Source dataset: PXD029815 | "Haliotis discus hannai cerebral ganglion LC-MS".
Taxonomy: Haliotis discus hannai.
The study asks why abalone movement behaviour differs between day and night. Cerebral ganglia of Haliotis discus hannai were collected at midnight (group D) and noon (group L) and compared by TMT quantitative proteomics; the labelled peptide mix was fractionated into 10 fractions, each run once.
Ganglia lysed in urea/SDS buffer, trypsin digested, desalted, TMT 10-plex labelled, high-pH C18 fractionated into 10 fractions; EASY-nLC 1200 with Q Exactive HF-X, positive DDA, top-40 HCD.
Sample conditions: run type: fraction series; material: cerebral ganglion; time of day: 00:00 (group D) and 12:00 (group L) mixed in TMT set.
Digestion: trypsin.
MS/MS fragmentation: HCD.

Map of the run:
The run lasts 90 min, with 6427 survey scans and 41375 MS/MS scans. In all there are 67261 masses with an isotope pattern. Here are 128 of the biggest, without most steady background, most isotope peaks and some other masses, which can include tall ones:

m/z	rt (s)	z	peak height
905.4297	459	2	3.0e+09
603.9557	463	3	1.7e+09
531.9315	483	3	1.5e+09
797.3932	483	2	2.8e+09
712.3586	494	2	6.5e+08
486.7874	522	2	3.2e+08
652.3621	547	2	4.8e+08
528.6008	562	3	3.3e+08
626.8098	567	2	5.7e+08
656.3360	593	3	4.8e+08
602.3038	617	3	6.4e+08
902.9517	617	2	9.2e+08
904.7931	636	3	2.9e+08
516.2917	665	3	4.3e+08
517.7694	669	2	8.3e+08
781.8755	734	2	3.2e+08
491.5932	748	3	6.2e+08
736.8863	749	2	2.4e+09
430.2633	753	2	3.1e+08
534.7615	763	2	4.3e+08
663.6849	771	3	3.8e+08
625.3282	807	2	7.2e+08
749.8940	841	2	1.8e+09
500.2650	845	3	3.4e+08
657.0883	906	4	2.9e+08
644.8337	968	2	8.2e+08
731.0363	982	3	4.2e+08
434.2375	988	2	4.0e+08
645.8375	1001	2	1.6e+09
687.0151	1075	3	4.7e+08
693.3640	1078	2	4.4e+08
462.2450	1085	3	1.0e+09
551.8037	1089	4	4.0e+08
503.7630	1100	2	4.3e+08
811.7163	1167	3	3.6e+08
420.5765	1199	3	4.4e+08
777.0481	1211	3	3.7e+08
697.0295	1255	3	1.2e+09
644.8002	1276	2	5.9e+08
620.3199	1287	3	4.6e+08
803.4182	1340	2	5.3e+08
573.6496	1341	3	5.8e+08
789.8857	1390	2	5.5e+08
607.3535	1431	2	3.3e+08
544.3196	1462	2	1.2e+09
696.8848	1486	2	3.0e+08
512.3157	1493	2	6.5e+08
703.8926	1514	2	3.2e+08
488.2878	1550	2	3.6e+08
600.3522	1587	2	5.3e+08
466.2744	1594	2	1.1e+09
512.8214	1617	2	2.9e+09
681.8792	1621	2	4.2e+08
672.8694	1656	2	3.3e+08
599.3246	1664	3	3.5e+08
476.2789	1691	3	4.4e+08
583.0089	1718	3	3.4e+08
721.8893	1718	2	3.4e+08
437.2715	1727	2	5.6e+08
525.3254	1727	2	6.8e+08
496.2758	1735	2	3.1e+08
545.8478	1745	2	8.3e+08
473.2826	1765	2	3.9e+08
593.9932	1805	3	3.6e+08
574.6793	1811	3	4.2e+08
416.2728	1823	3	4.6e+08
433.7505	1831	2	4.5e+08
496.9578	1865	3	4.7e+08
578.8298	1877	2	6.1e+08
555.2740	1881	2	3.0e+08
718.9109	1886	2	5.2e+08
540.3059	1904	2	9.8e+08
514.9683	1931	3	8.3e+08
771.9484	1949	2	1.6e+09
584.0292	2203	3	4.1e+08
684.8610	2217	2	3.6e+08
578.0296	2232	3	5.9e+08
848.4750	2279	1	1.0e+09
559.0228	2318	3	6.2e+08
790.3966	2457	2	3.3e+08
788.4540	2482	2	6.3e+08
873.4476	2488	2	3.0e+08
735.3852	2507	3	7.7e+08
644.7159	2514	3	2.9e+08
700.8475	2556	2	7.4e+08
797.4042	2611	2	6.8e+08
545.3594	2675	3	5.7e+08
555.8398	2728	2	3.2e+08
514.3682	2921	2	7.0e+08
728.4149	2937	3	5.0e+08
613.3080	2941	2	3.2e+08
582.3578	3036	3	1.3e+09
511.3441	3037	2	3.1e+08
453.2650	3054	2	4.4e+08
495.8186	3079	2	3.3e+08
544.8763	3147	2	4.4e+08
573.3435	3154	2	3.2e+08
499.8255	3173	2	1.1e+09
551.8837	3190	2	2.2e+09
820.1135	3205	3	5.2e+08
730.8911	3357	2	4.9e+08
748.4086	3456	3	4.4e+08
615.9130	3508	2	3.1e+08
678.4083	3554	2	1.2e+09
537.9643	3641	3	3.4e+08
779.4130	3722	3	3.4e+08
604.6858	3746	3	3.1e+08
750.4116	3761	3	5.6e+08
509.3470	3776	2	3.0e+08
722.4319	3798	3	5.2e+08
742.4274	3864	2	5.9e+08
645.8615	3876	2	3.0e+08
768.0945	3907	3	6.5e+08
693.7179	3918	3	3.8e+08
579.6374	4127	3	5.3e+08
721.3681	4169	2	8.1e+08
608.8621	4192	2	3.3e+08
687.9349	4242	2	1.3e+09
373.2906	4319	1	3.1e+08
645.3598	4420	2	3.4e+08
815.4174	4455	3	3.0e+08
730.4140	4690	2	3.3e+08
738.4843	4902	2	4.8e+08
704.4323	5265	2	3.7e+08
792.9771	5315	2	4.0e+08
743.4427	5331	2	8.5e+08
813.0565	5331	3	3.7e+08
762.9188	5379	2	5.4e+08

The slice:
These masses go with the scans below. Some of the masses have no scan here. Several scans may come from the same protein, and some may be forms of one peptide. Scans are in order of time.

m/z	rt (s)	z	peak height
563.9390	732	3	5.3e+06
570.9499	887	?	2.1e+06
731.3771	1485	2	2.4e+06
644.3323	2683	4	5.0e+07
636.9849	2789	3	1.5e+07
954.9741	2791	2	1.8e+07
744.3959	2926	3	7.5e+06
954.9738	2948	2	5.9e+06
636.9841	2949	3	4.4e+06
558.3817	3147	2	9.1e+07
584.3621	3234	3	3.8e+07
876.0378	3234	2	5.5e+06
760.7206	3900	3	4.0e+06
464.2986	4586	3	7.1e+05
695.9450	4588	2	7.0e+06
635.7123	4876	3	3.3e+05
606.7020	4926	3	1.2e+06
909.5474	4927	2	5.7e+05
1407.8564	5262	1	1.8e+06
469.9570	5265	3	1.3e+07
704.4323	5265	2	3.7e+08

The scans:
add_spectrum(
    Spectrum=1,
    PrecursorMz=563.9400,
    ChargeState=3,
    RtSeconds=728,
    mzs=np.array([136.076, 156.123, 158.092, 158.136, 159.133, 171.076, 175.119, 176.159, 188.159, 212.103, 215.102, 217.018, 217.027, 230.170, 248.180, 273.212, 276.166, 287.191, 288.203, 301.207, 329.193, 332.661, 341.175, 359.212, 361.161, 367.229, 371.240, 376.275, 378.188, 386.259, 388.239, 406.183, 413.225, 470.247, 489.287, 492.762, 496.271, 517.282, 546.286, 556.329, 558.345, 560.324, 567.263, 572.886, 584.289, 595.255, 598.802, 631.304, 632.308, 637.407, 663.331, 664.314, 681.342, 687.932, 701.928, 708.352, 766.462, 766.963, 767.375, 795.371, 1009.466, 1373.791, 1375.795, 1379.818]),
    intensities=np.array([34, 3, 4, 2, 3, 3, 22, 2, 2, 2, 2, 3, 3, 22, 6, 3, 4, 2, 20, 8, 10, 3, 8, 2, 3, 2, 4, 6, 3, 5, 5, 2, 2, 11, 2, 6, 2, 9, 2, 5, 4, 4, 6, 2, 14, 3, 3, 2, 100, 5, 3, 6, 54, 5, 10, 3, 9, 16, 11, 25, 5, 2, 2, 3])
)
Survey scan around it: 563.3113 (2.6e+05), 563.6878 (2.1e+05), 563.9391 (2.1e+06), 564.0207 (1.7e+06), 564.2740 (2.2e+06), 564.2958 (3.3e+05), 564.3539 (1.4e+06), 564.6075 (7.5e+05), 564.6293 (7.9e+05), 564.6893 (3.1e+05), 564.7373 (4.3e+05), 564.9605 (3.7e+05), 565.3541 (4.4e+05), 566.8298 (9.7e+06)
Top candidate: (tmt)-ASEDYVDPNGHTR
Confidence: high, 99%
Lower-ranked matches: nothing close
Peak labels: 136.08: Imm-Y; 158.09: y1-NH3; 175.12: y1; 212.10: internal PN; 215.10: internal VD; 230.17: intact tag; 273.21: a1; 276.17: y2; 301.21: b1; 332.66: y6-NH3(2+); 341.18: y6(2+); 388.24: b2; 406.18: internal PNGH; 413.23: y3; 470.25: y4; 489.29: a3; 517.28: b3; 567.26: y5-NH3; 584.29: y5; 632.31: b4; 663.33: y6-H2O; 664.31: y6-NH3; 681.34: y6; 767.38: a5; 795.37: b5; 1009.47: b7

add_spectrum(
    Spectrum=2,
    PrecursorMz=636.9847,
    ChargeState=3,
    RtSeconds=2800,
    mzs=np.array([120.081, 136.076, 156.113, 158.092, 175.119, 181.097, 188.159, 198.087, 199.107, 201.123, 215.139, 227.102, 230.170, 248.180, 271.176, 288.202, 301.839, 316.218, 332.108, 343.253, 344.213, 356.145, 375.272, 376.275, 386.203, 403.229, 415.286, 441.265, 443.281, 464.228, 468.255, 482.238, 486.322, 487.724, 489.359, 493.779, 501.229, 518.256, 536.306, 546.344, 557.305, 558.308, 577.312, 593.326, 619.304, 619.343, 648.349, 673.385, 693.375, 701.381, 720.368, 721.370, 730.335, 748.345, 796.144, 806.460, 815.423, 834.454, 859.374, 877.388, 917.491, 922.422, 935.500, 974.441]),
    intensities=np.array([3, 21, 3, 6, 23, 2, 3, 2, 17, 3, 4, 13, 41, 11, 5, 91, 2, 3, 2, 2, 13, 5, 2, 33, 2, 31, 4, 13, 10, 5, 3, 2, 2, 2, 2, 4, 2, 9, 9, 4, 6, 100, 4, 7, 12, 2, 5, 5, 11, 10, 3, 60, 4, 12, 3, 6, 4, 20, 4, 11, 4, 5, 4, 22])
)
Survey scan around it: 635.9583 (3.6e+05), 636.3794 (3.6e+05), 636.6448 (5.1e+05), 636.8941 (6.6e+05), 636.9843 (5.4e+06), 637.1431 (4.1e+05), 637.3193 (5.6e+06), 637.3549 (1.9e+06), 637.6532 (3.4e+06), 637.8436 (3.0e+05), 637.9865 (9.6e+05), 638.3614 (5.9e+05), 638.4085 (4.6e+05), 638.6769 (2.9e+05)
Top candidate: (tmt)-NVDYLTPEETN(deam)DLR
Confidence: high, 99%
Lower-ranked matches: nothing close
Peak labels: 136.08: Imm-Y; 158.09: y1-NH3; 175.12: y1; 181.10: internal TP-H2O; 199.11: internal TP; 215.14: internal LT; 227.10: internal PE; 230.17: intact tag; 271.18: y2-NH3; 288.20: y2; 316.22: a1; 332.11: internal TN(deam)D; 344.21: b1; 356.15: internal PEE; 386.20: y3-NH3; 403.23: y3; 415.29: a2; 443.28: b2; 487.72: y8(2+); 501.23: y4-NH3; 518.26: y4; 558.31: b3; 619.30: y5; 693.38: a4; 721.37: b4; 730.34: y6-H2O; 748.35: y6; 806.46: a5; 834.45: b5; 859.37: y7-H2O; 877.39: y7; 917.49: b6-H2O; 935.50: b6; 974.44: y8

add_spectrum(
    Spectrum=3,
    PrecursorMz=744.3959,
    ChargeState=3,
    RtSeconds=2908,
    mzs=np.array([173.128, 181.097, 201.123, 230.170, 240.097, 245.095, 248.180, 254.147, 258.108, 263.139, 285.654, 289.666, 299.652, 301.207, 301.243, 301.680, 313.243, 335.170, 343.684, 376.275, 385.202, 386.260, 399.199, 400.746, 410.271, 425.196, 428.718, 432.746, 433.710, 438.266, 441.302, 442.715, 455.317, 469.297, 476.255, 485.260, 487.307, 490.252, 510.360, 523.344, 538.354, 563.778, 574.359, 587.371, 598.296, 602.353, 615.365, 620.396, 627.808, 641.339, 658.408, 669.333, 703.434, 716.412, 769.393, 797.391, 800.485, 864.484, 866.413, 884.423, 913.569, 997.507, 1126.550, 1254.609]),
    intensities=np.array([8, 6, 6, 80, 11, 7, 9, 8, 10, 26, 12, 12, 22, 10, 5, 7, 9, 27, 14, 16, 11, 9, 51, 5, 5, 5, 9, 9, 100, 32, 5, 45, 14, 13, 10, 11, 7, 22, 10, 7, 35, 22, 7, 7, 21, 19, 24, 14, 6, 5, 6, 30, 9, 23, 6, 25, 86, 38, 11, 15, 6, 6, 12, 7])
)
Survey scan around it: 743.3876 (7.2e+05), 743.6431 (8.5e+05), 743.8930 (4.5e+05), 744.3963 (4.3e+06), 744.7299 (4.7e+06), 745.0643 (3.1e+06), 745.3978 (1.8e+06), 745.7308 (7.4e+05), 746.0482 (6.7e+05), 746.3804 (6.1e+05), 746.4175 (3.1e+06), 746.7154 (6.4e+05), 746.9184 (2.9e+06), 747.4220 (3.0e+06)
Top candidate: (tmt)-AHC(cam)AQSIEQLPM(ox)K(tmt)PF
Confidence: medium, 80%
Lower-ranked matches: (tmt)-AHC(cam)AQSIEQLP(ox)MK(tmt)PF (very low, 15%)
These differ only in where the modification sits.
Peak labels, taking the likeliest candidate: 173.13: internal SI-CO; 201.12: internal SI; 230.17: intact tag; 240.10: internal EQ-H2O; 245.10: internal PM(ox); 258.11: internal EQ; 263.14: y2; 299.65: b3(2+); 301.21: b1; 335.17: b4(2+); 399.20: b5(2+); 400.75: y5-CH4SO(2+); 410.27: a2; 432.75: y5(2+); 433.71: b6-H2O(2+); 438.27: b2; 442.72: b6(2+); 455.32: internal K(tmt)P; 490.25: b7-H2O(2+); 563.78: b8(2+); 598.30: b3; 602.35: internal PM(ox)K(tmt); 620.40: y3; 627.81: b9(2+); 641.34: a4; 669.33: b4; 703.43: y4-CH4SO; 769.39: a5; 797.39: b5; 800.49: y5-CH4SO; 864.48: y5; 866.41: b6-H2O; 884.42: b6; 913.57: y6-CH4SO; 997.51: b7; 1126.55: b8; 1254.61: b9

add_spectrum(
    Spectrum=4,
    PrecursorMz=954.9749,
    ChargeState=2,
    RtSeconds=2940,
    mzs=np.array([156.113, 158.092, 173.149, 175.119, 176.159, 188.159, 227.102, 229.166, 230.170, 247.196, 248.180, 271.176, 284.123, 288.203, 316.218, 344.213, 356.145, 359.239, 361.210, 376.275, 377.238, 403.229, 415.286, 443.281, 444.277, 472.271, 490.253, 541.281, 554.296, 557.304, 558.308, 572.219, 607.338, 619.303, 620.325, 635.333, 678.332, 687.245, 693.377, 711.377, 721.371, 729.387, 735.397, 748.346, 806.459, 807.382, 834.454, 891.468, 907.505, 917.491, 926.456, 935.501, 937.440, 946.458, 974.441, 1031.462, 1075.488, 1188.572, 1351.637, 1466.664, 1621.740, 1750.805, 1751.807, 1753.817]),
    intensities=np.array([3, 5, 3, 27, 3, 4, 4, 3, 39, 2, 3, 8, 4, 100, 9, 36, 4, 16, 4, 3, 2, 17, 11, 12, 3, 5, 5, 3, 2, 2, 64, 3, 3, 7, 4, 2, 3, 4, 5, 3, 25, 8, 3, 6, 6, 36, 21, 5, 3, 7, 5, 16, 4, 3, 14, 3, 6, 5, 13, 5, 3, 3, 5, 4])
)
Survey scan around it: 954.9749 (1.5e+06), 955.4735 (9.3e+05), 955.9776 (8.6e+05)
The same neutral mass as scan 2, in a different charge state, but 2 min later. Recurring here: that scan's b5, b6, y1, y2, y3, y5, y6 and y8.
Top candidate: (tmt)-NVDYLTPEETN(deam)DLR
Confidence: high, 98%
Lower-ranked matches: nothing close
Peak labels: 158.09: y1-NH3; 175.12: y1; 227.10: internal PE; 230.17: intact tag; 271.18: y2-NH3; 288.20: y2; 316.22: a1; 344.21: b1; 356.15: internal PEE; 403.23: y3; 415.29: a2; 443.28: b2; 541.28: b3-NH3; 558.31: b3; 572.22: internal PEETN(deam); 619.30: y5; 687.25: internal PEETN(deam)D; 693.38: a4; 721.37: b4; 748.35: y6; 806.46: a5; 834.45: b5; 907.51: a6; 917.49: b6-H2O; 935.50: b6; 946.46: prec-NH3(2+); 974.44: y8; 1075.49: y9; 1188.57: y10; 1351.64: y11; 1466.66: y12; 1621.74: b12

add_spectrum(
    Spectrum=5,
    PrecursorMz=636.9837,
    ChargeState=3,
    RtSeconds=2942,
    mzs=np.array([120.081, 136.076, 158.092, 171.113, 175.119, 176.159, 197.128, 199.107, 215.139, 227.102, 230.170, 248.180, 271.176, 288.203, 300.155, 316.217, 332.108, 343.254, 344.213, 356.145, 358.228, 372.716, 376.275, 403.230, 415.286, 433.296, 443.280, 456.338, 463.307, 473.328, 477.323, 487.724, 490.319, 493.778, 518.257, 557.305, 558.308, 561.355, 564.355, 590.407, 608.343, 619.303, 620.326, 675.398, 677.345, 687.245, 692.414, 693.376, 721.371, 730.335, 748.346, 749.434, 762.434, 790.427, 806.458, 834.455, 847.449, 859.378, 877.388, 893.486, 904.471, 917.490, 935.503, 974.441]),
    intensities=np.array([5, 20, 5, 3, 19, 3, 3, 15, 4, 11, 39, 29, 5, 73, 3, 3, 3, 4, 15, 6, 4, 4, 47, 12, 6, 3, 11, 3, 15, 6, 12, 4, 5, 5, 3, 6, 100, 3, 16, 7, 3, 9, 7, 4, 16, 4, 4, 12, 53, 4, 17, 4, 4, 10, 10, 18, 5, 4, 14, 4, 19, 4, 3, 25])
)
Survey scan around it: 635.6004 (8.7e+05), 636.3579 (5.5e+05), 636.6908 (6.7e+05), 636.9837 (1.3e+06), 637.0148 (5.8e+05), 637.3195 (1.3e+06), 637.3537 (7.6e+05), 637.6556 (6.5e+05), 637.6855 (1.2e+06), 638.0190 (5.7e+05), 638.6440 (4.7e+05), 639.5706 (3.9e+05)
The same precursor as scan 2, but 2 min later. Recurring here: that scan's y2, y3, y4, y5, y6, y7, y8 and y8(2+).
Top candidate: (tmt)-NVDYLTPEETN(deam)DLR
Confidence: high, 99%
Lower-ranked matches: nothing close
Peak labels: 136.08: Imm-Y; 158.09: y1-NH3; 171.11: internal TP-CO; 175.12: y1; 197.13: internal LT-H2O; 199.11: internal TP; 215.14: internal LT; 227.10: internal PE; 230.17: intact tag; 271.18: y2-NH3; 288.20: y2; 316.22: a1; 332.11: internal TN(deam)D; 344.21: b1; 356.15: internal PEE; 403.23: y3; 415.29: a2; 443.28: b2; 487.72: y8(2+); 518.26: y4; 558.31: b3; 619.30: y5; 687.25: internal PEETN(deam)D; 693.38: a4; 721.37: b4; 730.34: y6-H2O; 748.35: y6; 806.46: a5; 834.46: b5; 859.38: y7-H2O; 877.39: y7; 917.49: b6-H2O; 935.50: b6; 974.44: y8

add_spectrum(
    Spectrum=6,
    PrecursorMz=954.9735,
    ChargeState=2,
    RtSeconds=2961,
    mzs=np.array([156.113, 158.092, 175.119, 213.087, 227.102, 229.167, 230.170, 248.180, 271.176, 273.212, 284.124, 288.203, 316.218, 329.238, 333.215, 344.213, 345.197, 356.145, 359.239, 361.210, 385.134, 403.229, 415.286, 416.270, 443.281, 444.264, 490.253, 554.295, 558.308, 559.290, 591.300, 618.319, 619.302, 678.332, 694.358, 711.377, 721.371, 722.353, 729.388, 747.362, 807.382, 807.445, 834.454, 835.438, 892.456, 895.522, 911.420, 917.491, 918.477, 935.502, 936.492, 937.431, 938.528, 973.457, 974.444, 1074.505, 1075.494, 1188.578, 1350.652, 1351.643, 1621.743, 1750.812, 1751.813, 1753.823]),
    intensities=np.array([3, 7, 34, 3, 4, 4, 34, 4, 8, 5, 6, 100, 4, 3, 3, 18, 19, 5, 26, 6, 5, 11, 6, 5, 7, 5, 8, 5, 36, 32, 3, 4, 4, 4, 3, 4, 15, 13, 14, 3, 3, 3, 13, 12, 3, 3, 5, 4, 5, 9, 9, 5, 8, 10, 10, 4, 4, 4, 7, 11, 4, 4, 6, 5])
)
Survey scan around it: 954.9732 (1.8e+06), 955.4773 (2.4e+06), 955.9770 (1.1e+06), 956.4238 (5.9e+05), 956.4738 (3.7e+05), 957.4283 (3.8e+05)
Top candidate: (tmt)-NVDYLTPEETN(deam)DLR
Confidence: low, 45%
Lower-ranked matches: nothing close
Peak labels: 158.09: y1-NH3; 175.12: y1; 227.10: internal PE; 230.17: intact tag; 271.18: y2-NH3; 288.20: y2; 316.22: a1; 344.21: b1; 356.15: internal PEE; 403.23: y3; 415.29: a2; 443.28: b2; 558.31: b3; 619.30: y5; 721.37: b4; 834.45: b5; 917.49: b6-H2O; 918.48: b6-NH3; 935.50: b6; 974.44: y8; 1075.49: y9; 1188.58: y10; 1351.64: y11; 1621.74: b12

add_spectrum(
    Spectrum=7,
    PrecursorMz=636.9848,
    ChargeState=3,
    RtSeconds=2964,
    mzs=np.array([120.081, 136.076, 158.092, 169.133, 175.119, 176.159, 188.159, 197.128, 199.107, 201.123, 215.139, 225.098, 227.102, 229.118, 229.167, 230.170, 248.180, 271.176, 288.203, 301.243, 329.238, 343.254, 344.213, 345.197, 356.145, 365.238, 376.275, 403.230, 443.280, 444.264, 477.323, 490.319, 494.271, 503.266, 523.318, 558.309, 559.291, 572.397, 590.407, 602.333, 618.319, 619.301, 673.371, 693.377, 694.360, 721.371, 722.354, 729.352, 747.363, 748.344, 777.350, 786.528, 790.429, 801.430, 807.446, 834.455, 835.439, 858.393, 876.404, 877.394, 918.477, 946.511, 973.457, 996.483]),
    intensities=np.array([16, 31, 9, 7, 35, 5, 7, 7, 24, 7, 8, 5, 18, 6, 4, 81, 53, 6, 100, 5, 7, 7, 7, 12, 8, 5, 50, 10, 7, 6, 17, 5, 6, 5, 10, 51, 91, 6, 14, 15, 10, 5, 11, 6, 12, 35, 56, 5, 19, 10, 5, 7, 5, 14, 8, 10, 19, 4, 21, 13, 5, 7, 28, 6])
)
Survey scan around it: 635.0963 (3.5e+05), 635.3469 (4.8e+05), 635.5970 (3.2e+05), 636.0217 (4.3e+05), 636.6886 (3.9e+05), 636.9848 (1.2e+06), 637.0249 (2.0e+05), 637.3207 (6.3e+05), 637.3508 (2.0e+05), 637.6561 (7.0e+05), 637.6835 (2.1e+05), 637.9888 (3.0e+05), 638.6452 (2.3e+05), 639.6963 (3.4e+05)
The same precursor as scan 2, but 3 min later. A modification may sit on another residue here, which would move the fragments between the two sites. Recurring here: scan 2's y1, y2 and y3.
Top candidate: (tmt)-N(deam)VDYLTPEETNDLR
Confidence: high, 98%
Lower-ranked matches: nothing close
Peak labels: 136.08: Imm-Y; 158.09: y1-NH3; 175.12: y1; 197.13: internal LT-H2O; 199.11: internal TP; 201.12: internal DL-CO; 215.14: internal LT; 227.10: internal PE; 229.12: internal DL; 230.17: intact tag; 271.18: y2-NH3; 288.20: y2; 345.20: b1; 356.15: internal PEE; 403.23: y3; 444.26: b2; 559.29: b3; 618.32: y5; 694.36: a4; 722.35: b4; 729.35: y6-H2O; 747.36: y6; 807.45: a5; 835.44: b5; 858.39: y7-H2O; 876.40: y7; 918.48: b6-H2O; 973.46: y8

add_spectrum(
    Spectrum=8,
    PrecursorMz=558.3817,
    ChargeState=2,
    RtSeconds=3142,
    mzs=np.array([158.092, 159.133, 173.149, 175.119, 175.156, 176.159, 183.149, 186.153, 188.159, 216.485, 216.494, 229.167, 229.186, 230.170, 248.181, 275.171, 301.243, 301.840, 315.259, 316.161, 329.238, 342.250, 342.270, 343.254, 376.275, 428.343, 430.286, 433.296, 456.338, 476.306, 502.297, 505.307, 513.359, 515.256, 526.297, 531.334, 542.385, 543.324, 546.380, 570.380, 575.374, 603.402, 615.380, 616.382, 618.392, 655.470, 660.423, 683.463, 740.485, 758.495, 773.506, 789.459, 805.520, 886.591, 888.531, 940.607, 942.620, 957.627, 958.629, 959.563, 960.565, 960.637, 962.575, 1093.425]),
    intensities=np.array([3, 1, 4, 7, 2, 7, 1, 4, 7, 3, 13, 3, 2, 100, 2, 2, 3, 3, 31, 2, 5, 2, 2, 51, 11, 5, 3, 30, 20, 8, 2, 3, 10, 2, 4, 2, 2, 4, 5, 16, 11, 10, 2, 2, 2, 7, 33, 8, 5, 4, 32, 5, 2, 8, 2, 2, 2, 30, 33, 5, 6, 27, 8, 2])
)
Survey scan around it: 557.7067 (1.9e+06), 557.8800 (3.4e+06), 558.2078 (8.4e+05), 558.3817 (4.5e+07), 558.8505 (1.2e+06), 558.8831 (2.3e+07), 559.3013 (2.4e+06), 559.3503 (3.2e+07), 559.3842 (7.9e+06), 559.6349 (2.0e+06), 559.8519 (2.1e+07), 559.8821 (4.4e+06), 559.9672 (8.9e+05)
Top candidate: (tmt)-LLGGIGK(tmt)
Confidence: high, 99%
Lower-ranked matches: nothing close
Peak labels: 230.17: intact tag; 315.26: a1; 343.25: b1; 376.28: y1; 428.34: a2; 433.30: y2; 456.34: b2; 513.36: b3; 542.39: a4; 546.38: y3; 570.38: b4; 603.40: y4; 655.47: a5; 660.42: y5; 683.46: b5; 740.49: b6; 773.51: y6

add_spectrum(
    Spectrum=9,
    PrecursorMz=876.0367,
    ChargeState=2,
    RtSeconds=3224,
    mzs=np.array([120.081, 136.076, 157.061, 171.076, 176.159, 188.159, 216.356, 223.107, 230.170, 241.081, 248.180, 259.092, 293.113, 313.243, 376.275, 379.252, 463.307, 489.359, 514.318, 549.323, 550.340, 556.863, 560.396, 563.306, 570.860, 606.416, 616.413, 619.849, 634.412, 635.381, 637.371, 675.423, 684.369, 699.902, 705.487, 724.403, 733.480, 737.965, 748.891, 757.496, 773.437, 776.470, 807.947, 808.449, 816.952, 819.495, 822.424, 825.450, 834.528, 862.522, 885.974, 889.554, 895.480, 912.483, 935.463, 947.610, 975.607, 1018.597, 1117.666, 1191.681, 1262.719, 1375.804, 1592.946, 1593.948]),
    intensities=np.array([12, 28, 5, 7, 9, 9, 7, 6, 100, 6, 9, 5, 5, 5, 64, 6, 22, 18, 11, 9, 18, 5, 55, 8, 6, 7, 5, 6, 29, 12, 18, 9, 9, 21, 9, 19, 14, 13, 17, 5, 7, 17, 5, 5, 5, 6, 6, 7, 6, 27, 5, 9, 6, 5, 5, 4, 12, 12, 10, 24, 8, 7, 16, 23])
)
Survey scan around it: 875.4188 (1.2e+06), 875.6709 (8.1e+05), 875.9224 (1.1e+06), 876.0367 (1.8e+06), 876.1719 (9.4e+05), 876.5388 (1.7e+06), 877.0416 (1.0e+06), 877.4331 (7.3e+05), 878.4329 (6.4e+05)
Top candidate: LYK(tmt)VEITDALK(tmt)
Confidence: high, 99%
Lower-ranked matches: nothing close
Peak labels: 136.08: Imm-Y; 230.17: intact tag; 376.28: y1; 489.36: y2; 560.40: y3; 606.42: a3; 634.41: b3; 675.42: y4; 705.49: a4; 733.48: b4; 737.97: y9(2+); 776.47: y5; 819.50: y10(2+); 834.53: a5; 862.52: b5; 889.55: y6; 947.61: a6; 975.61: b6; 1018.60: y7; 1117.67: y8; 1191.68: b8; 1262.72: b9; 1375.80: b10

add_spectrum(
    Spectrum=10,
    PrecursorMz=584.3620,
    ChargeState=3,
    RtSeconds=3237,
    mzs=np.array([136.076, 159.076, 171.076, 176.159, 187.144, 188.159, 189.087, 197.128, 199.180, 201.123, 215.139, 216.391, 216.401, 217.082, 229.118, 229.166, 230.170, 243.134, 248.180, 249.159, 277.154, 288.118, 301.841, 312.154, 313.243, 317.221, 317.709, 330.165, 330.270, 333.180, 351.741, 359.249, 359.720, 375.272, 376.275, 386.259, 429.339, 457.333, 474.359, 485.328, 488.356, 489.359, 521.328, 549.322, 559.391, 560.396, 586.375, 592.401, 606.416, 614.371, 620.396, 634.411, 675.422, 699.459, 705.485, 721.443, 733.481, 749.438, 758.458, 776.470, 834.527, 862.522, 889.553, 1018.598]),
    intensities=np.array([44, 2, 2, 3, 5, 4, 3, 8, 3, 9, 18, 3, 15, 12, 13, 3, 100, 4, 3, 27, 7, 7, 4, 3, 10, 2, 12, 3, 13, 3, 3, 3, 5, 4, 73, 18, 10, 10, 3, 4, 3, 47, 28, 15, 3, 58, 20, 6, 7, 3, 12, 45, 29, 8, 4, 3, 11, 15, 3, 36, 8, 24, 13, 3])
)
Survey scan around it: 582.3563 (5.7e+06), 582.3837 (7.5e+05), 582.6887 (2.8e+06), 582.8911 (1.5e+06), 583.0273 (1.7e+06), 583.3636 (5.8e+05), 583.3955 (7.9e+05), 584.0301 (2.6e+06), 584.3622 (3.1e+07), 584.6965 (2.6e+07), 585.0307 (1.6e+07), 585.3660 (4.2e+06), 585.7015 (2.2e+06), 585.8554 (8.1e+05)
The same neutral mass as scan 9, at another charge and at about the same time. The peaks in common include that scan's b5, y1, y2, y3, y4, y5, y6 and y7.
Top candidate: LYK(tmt)VEITDALK(tmt)
Confidence: high, 99%
Lower-ranked matches: nothing close
Peak labels: 136.08: Imm-Y; 187.14: internal IT-CO; 189.09: internal TD-CO; 197.13: internal IT-H2O; 201.12: internal VE-CO; 215.14: internal IT; 217.08: internal TD; 229.12: internal VE; 230.17: intact tag; 243.13: internal EI; 249.16: a2; 277.15: b2; 288.12: internal TDA; 312.15: internal ITD-H2O; 317.71: b3(2+); 330.17: internal ITD; 359.25: y1-NH3; 376.28: y1; 429.34: internal K(tmt)V-CO; 457.33: internal K(tmt)V; 489.36: y2; 521.33: internal YK(tmt); 560.40: y3; 586.38: internal K(tmt)VE; 606.42: a3; 620.40: internal YK(tmt)V; 634.41: b3; 675.42: y4; 699.46: internal K(tmt)VEI; 705.49: a4; 733.48: b4; 749.44: internal YK(tmt)VE; 758.46: y5-H2O; 776.47: y5; 834.53: a5; 862.52: b5; 889.55: y6; 1018.60: y7

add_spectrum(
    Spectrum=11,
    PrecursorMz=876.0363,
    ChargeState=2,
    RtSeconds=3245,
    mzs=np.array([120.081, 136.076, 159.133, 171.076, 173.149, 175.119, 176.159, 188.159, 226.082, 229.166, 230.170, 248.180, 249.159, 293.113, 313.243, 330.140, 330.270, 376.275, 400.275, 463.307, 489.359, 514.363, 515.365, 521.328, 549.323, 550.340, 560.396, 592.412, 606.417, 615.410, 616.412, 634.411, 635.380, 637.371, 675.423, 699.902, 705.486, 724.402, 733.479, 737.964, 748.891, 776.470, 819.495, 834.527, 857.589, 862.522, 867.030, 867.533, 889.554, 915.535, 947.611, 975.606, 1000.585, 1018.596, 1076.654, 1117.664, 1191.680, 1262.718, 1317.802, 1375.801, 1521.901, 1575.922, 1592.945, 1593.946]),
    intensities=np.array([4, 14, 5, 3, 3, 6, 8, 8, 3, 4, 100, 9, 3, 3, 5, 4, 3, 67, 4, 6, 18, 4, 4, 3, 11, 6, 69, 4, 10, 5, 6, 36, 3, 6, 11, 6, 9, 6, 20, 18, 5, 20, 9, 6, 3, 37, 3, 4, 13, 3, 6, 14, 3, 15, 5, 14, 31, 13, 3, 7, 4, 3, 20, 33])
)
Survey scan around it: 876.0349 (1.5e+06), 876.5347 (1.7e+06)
Same precursor as scan 9 and at about the same time. Shared peaks include scan 9's y3, y4, y5, y6, y7, y8, y9(2+) and y10(2+).
Top candidate: LYK(tmt)VEITDALK(tmt)
Confidence: high, 99%
Lower-ranked matches: nothing close
Peak labels: 136.08: Imm-Y; 230.17: intact tag; 249.16: a2; 376.28: y1; 489.36: y2; 521.33: internal YK(tmt); 560.40: y3; 606.42: a3; 634.41: b3; 675.42: y4; 705.49: a4; 733.48: b4; 737.96: y9(2+); 776.47: y5; 819.50: y10(2+); 834.53: a5; 862.52: b5; 867.03: prec-H2O(2+); 867.53: prec-H2O(2+) M+1; 889.55: y6; 947.61: a6; 975.61: b6; 1000.59: y7-H2O; 1018.60: y7; 1076.65: b7; 1117.66: y8; 1191.68: b8; 1262.72: b9; 1375.80: b10

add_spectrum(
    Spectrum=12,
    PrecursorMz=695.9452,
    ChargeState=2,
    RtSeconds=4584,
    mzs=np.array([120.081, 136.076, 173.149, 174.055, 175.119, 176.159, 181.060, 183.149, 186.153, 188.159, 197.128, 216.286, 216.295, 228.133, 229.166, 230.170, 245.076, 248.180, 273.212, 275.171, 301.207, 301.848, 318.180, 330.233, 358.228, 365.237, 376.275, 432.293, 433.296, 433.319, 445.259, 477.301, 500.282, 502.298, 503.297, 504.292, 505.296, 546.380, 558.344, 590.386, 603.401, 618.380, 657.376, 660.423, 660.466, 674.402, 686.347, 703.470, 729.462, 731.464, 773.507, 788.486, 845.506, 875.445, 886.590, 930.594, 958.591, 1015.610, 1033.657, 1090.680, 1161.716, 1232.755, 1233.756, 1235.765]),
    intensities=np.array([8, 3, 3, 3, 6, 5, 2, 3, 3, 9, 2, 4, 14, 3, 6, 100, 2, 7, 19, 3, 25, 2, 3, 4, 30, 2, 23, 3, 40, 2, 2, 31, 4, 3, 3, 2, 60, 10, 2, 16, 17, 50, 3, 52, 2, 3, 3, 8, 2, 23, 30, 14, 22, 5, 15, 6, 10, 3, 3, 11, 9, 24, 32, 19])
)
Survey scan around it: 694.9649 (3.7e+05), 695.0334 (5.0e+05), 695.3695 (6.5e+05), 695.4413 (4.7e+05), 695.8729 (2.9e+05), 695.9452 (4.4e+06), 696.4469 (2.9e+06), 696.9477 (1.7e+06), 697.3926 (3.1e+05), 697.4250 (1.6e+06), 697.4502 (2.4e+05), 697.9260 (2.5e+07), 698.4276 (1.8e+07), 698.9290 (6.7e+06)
Relative to scan 8, this peptide measures about 275.13 Da heavier. Shared peaks include scan 8's y1, y2, y3, y4, y5 and y6. Moved by the same mass: that scan's b1 to 618.38 (b4 here), b2 to 731.46 (b5 here), b3 to 788.49 (b6 here), b4 to 845.51 (b7 here), b5 to 958.59 (b8 here).
Top candidate: (tmt)-AGFLLGGIGK(tmt)
Confidence: high, 99%
Lower-ranked matches: nothing close
Peak labels: 120.08: Imm-F; 228.13: internal LGG; 230.17: intact tag; 273.21: a1; 301.21: b1; 318.18: internal GFL; 330.23: a2; 358.23: b2; 376.28: y1; 433.30: y2; 477.30: a3; 505.30: b3; 546.38: y3; 590.39: a4; 603.40: y4; 618.38: b4; 660.42: y5; 703.47: a5; 731.46: b5; 773.51: y6; 788.49: b6; 845.51: b7; 886.59: y7; 930.59: a8; 958.59: b8; 1015.61: b9; 1033.66: y8; 1090.68: y9

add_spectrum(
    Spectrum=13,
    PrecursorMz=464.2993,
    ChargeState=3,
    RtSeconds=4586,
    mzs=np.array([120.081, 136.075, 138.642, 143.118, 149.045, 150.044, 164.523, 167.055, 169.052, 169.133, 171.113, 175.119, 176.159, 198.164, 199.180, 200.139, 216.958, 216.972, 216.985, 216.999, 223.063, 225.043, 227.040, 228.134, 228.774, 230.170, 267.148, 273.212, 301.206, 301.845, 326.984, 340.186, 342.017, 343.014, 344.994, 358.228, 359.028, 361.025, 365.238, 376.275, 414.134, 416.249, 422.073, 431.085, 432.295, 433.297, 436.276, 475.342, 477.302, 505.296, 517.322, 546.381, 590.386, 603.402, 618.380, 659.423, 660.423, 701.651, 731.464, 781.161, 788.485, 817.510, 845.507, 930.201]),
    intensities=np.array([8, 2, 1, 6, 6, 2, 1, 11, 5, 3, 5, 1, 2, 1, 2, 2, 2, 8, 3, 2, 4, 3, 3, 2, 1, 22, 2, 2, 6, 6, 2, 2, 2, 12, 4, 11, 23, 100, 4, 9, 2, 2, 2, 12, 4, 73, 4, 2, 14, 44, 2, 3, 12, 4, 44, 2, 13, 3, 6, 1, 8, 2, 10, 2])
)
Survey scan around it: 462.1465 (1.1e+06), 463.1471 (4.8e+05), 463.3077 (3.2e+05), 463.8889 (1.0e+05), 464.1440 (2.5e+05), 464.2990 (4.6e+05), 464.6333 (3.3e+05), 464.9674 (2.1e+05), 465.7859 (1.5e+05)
The same neutral mass as scan 12, in a different charge state and at about the same time. The peaks in common include scan 12's b5, b6, b7, y1, y2, y3, y4 and y5.
Top candidate: (tmt)-AGFLLGGIGK(tmt)
Confidence: high, 99%
Lower-ranked matches: nothing close
Peak labels: 120.08: Imm-F; 143.12: internal LG-CO; 171.11: internal LG; 228.13: internal LGG; 230.17: intact tag; 273.21: a1; 301.21: b1; 358.23: b2; 376.28: y1; 433.30: y2; 477.30: a3; 505.30: b3; 546.38: y3; 590.39: a4; 603.40: y4; 618.38: b4; 660.42: y5; 731.46: b5; 788.49: b6; 817.51: a7; 845.51: b7

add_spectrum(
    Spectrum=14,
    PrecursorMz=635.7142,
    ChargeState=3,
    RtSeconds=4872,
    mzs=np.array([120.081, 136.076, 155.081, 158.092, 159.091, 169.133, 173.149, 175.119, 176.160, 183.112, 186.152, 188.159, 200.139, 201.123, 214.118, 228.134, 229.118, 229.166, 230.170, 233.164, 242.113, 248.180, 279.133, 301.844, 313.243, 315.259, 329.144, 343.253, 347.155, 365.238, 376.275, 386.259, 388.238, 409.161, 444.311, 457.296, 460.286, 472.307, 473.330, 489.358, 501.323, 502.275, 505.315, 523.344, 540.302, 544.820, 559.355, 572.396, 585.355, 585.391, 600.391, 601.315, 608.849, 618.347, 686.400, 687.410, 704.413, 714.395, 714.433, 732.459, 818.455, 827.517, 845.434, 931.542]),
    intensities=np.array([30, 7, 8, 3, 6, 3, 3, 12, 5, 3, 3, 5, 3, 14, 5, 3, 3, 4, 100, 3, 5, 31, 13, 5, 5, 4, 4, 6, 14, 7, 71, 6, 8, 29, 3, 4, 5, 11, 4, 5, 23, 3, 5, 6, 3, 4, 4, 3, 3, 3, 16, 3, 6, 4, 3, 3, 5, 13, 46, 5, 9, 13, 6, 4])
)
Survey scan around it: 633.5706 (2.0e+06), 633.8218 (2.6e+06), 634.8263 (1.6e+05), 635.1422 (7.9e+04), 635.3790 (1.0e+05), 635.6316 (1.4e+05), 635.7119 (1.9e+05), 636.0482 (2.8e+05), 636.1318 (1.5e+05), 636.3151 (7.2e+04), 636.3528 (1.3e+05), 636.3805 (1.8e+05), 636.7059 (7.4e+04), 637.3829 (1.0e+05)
Top candidate: (tmt)-SALVNIFINK(tmt)PGSS
Confidence: high, 99%
Lower-ranked matches: nothing close
Peak labels: 120.08: Imm-F; 230.17: intact tag; 242.11: internal PGS; 329.14: y4-H2O; 347.16: y4; 388.24: b2; 473.33: a3; 501.32: b3; 572.40: a4; 585.39: internal INK(tmt); 600.39: b4; 686.40: y5-H2O; 704.41: y5; 714.43: b5; 732.46: internal FINK(tmt); 818.46: y6; 827.52: b6; 931.54: y7

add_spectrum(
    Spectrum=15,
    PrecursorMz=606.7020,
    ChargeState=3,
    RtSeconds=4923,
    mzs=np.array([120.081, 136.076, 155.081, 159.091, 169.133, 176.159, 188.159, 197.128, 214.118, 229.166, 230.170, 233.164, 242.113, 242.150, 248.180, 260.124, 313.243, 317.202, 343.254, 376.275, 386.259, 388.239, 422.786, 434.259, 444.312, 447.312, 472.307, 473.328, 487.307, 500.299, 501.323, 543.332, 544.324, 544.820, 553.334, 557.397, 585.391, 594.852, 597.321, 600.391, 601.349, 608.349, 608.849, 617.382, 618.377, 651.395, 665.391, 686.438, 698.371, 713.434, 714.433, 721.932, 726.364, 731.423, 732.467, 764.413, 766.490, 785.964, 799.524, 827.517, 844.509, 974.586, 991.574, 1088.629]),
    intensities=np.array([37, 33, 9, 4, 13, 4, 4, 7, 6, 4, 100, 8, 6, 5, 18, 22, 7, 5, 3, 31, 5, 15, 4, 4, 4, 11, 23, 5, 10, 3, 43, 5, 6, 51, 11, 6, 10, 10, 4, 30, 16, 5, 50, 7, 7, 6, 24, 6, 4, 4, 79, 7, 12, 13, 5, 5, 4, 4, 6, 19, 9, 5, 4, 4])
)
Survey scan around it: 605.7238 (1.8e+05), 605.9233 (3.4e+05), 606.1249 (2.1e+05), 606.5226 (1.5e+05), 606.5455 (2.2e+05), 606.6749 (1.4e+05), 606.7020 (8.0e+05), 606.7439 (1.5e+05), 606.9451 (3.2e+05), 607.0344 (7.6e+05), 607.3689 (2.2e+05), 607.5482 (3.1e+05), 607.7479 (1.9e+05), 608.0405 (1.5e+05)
Relative to scan 14, the neutral mass is about 87.04 Da lighter. Shared peaks include that scan's b2, b3, b4, b5 and b6. Shifted by that mass: that scan's y4 to 260.12 (y3 here), y5 to 617.38 (y4 here), y6 to 731.42 (y5 here), y7 to 844.51 (y6 here).
Top candidate: (tmt)-SALVNIFINK(tmt)PGS
Confidence: high, 99%
Lower-ranked matches: nothing close
Peak labels: 120.08: Imm-F; 230.17: intact tag; 242.11: y3-H2O; 260.12: y3; 317.20: b1; 388.24: b2; 473.33: a3; 501.32: b3; 544.32: y8-NH3(2+); 585.39: internal INK(tmt); 600.39: b4; 617.38: y4; 686.44: a5; 714.43: b5; 731.42: y5; 799.52: a6; 827.52: b6; 844.51: y6; 974.59: b7; 991.57: y7

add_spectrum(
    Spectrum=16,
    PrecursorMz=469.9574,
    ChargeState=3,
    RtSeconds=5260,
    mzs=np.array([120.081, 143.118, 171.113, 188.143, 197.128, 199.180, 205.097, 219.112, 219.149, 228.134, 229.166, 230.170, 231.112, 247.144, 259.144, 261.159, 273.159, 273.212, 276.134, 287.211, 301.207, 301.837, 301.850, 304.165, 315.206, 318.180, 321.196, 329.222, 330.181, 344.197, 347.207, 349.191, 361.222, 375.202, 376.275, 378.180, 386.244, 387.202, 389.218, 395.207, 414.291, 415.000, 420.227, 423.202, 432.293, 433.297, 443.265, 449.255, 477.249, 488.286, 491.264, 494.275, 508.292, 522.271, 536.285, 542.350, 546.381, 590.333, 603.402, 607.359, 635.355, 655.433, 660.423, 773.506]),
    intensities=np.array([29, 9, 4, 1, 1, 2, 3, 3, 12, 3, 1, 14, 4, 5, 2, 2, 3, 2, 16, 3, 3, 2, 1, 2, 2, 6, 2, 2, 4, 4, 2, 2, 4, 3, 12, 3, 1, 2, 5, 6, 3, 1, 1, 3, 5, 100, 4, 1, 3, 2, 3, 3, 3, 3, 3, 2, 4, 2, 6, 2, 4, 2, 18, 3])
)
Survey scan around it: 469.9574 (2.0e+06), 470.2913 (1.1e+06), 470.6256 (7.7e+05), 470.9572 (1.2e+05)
Compared with scan 13, the neutral mass is about 16.97 Da heavier. Recurring here: scan 13's y1, y2, y3, y4 and y5. Shifted by that mass: that scan's b1 to 318.18 (b3 here), b2 to 375.20 (b4 here), b3 to 522.27 (b5 here), b4 to 635.36 (b6 here).
Top candidate: VFAGFLLGGIGK(tmt)
Confidence: high, 99%
Lower-ranked matches: nothing close
Peak labels: 120.08: Imm-F; 143.12: internal LG-CO; 171.11: internal LG; 205.10: internal GF; 219.11: internal FA; 219.15: a2; 228.13: internal LGG; 230.17: intact tag; 247.14: b2; 261.16: internal FL; 276.13: internal FAG; 318.18: b3; 347.21: a4; 375.20: b4; 376.28: y1; 389.22: internal AGFL; 423.20: internal FAGF; 433.30: y2; 494.28: a5; 522.27: b5; 546.38: y3; 603.40: y4; 607.36: a6; 635.36: b6; 660.42: y5; 773.51: y6

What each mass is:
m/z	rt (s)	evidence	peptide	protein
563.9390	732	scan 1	(tmt)-ASEDYVDPNGHTR	Hemocyanin type 1 (A0A7R6RYX0)
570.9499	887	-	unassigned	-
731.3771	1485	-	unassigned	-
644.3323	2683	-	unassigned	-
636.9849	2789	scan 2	(tmt)-NVDYLTPEETN(deam)DLR	Hemocyanin type 1 (A0A7R6RYX0)
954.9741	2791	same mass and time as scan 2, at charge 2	(tmt)-NVDYLTPEETN(deam)DLR	Hemocyanin type 1 (A0A7R6RYX0)
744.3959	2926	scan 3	(tmt)-AHC(cam)AQSIEQLPM(ox)K(tmt)PF (site uncertain)	Hemocyanin type 1 (A0A7R6RYX0)
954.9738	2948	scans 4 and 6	(tmt)-NVDYLTPEETN(deam)DLR	Hemocyanin type 1 (A0A7R6RYX0)
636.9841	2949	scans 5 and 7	(tmt)-NVDYLTPEETN(deam)DLR	Hemocyanin type 1 (A0A7R6RYX0)
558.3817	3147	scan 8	(tmt)-LLGGIGK(tmt)	Hemocyanin type 1 (A0A7R6RYX0)
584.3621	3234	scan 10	LYK(tmt)VEITDALK(tmt)	Hemocyanin type 1 (A0A7R6RYX0)
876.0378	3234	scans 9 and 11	LYK(tmt)VEITDALK(tmt)	Hemocyanin type 1 (A0A7R6RYX0)
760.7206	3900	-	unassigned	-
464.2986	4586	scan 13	(tmt)-AGFLLGGIGK(tmt)	Hemocyanin type 1 (A0A7R6RYX0)
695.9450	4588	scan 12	(tmt)-AGFLLGGIGK(tmt)	Hemocyanin type 1 (A0A7R6RYX0)
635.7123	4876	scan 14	(tmt)-SALVNIFINK(tmt)PGSS	Hemocyanin type 1 (A0A7R6RYX0)
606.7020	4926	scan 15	(tmt)-SALVNIFINK(tmt)PGS	Hemocyanin type 1 (A0A7R6RYX0)
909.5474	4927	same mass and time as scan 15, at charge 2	(tmt)-SALVNIFINK(tmt)PGS	Hemocyanin type 1 (A0A7R6RYX0)
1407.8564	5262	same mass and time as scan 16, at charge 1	VFAGFLLGGIGK(tmt)	Hemocyanin type 1 (A0A7R6RYX0)
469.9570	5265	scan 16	VFAGFLLGGIGK(tmt)	Hemocyanin type 1 (A0A7R6RYX0)
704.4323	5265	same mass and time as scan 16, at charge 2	VFAGFLLGGIGK(tmt)	Hemocyanin type 1 (A0A7R6RYX0)

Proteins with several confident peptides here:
- Scans 1, 2, 3, 4, 5, 7, 8, 9, 10, 11, 12, 13, 14, 15 and 16: 9 peptides of Hemocyanin type 1 (A0A7R6RYX0, Haliotis discus). These scans cover residues 545-557, 673-687, 745-770, 793-803 and 858-871 of its 3420 residues. Scan 6 may belong here too.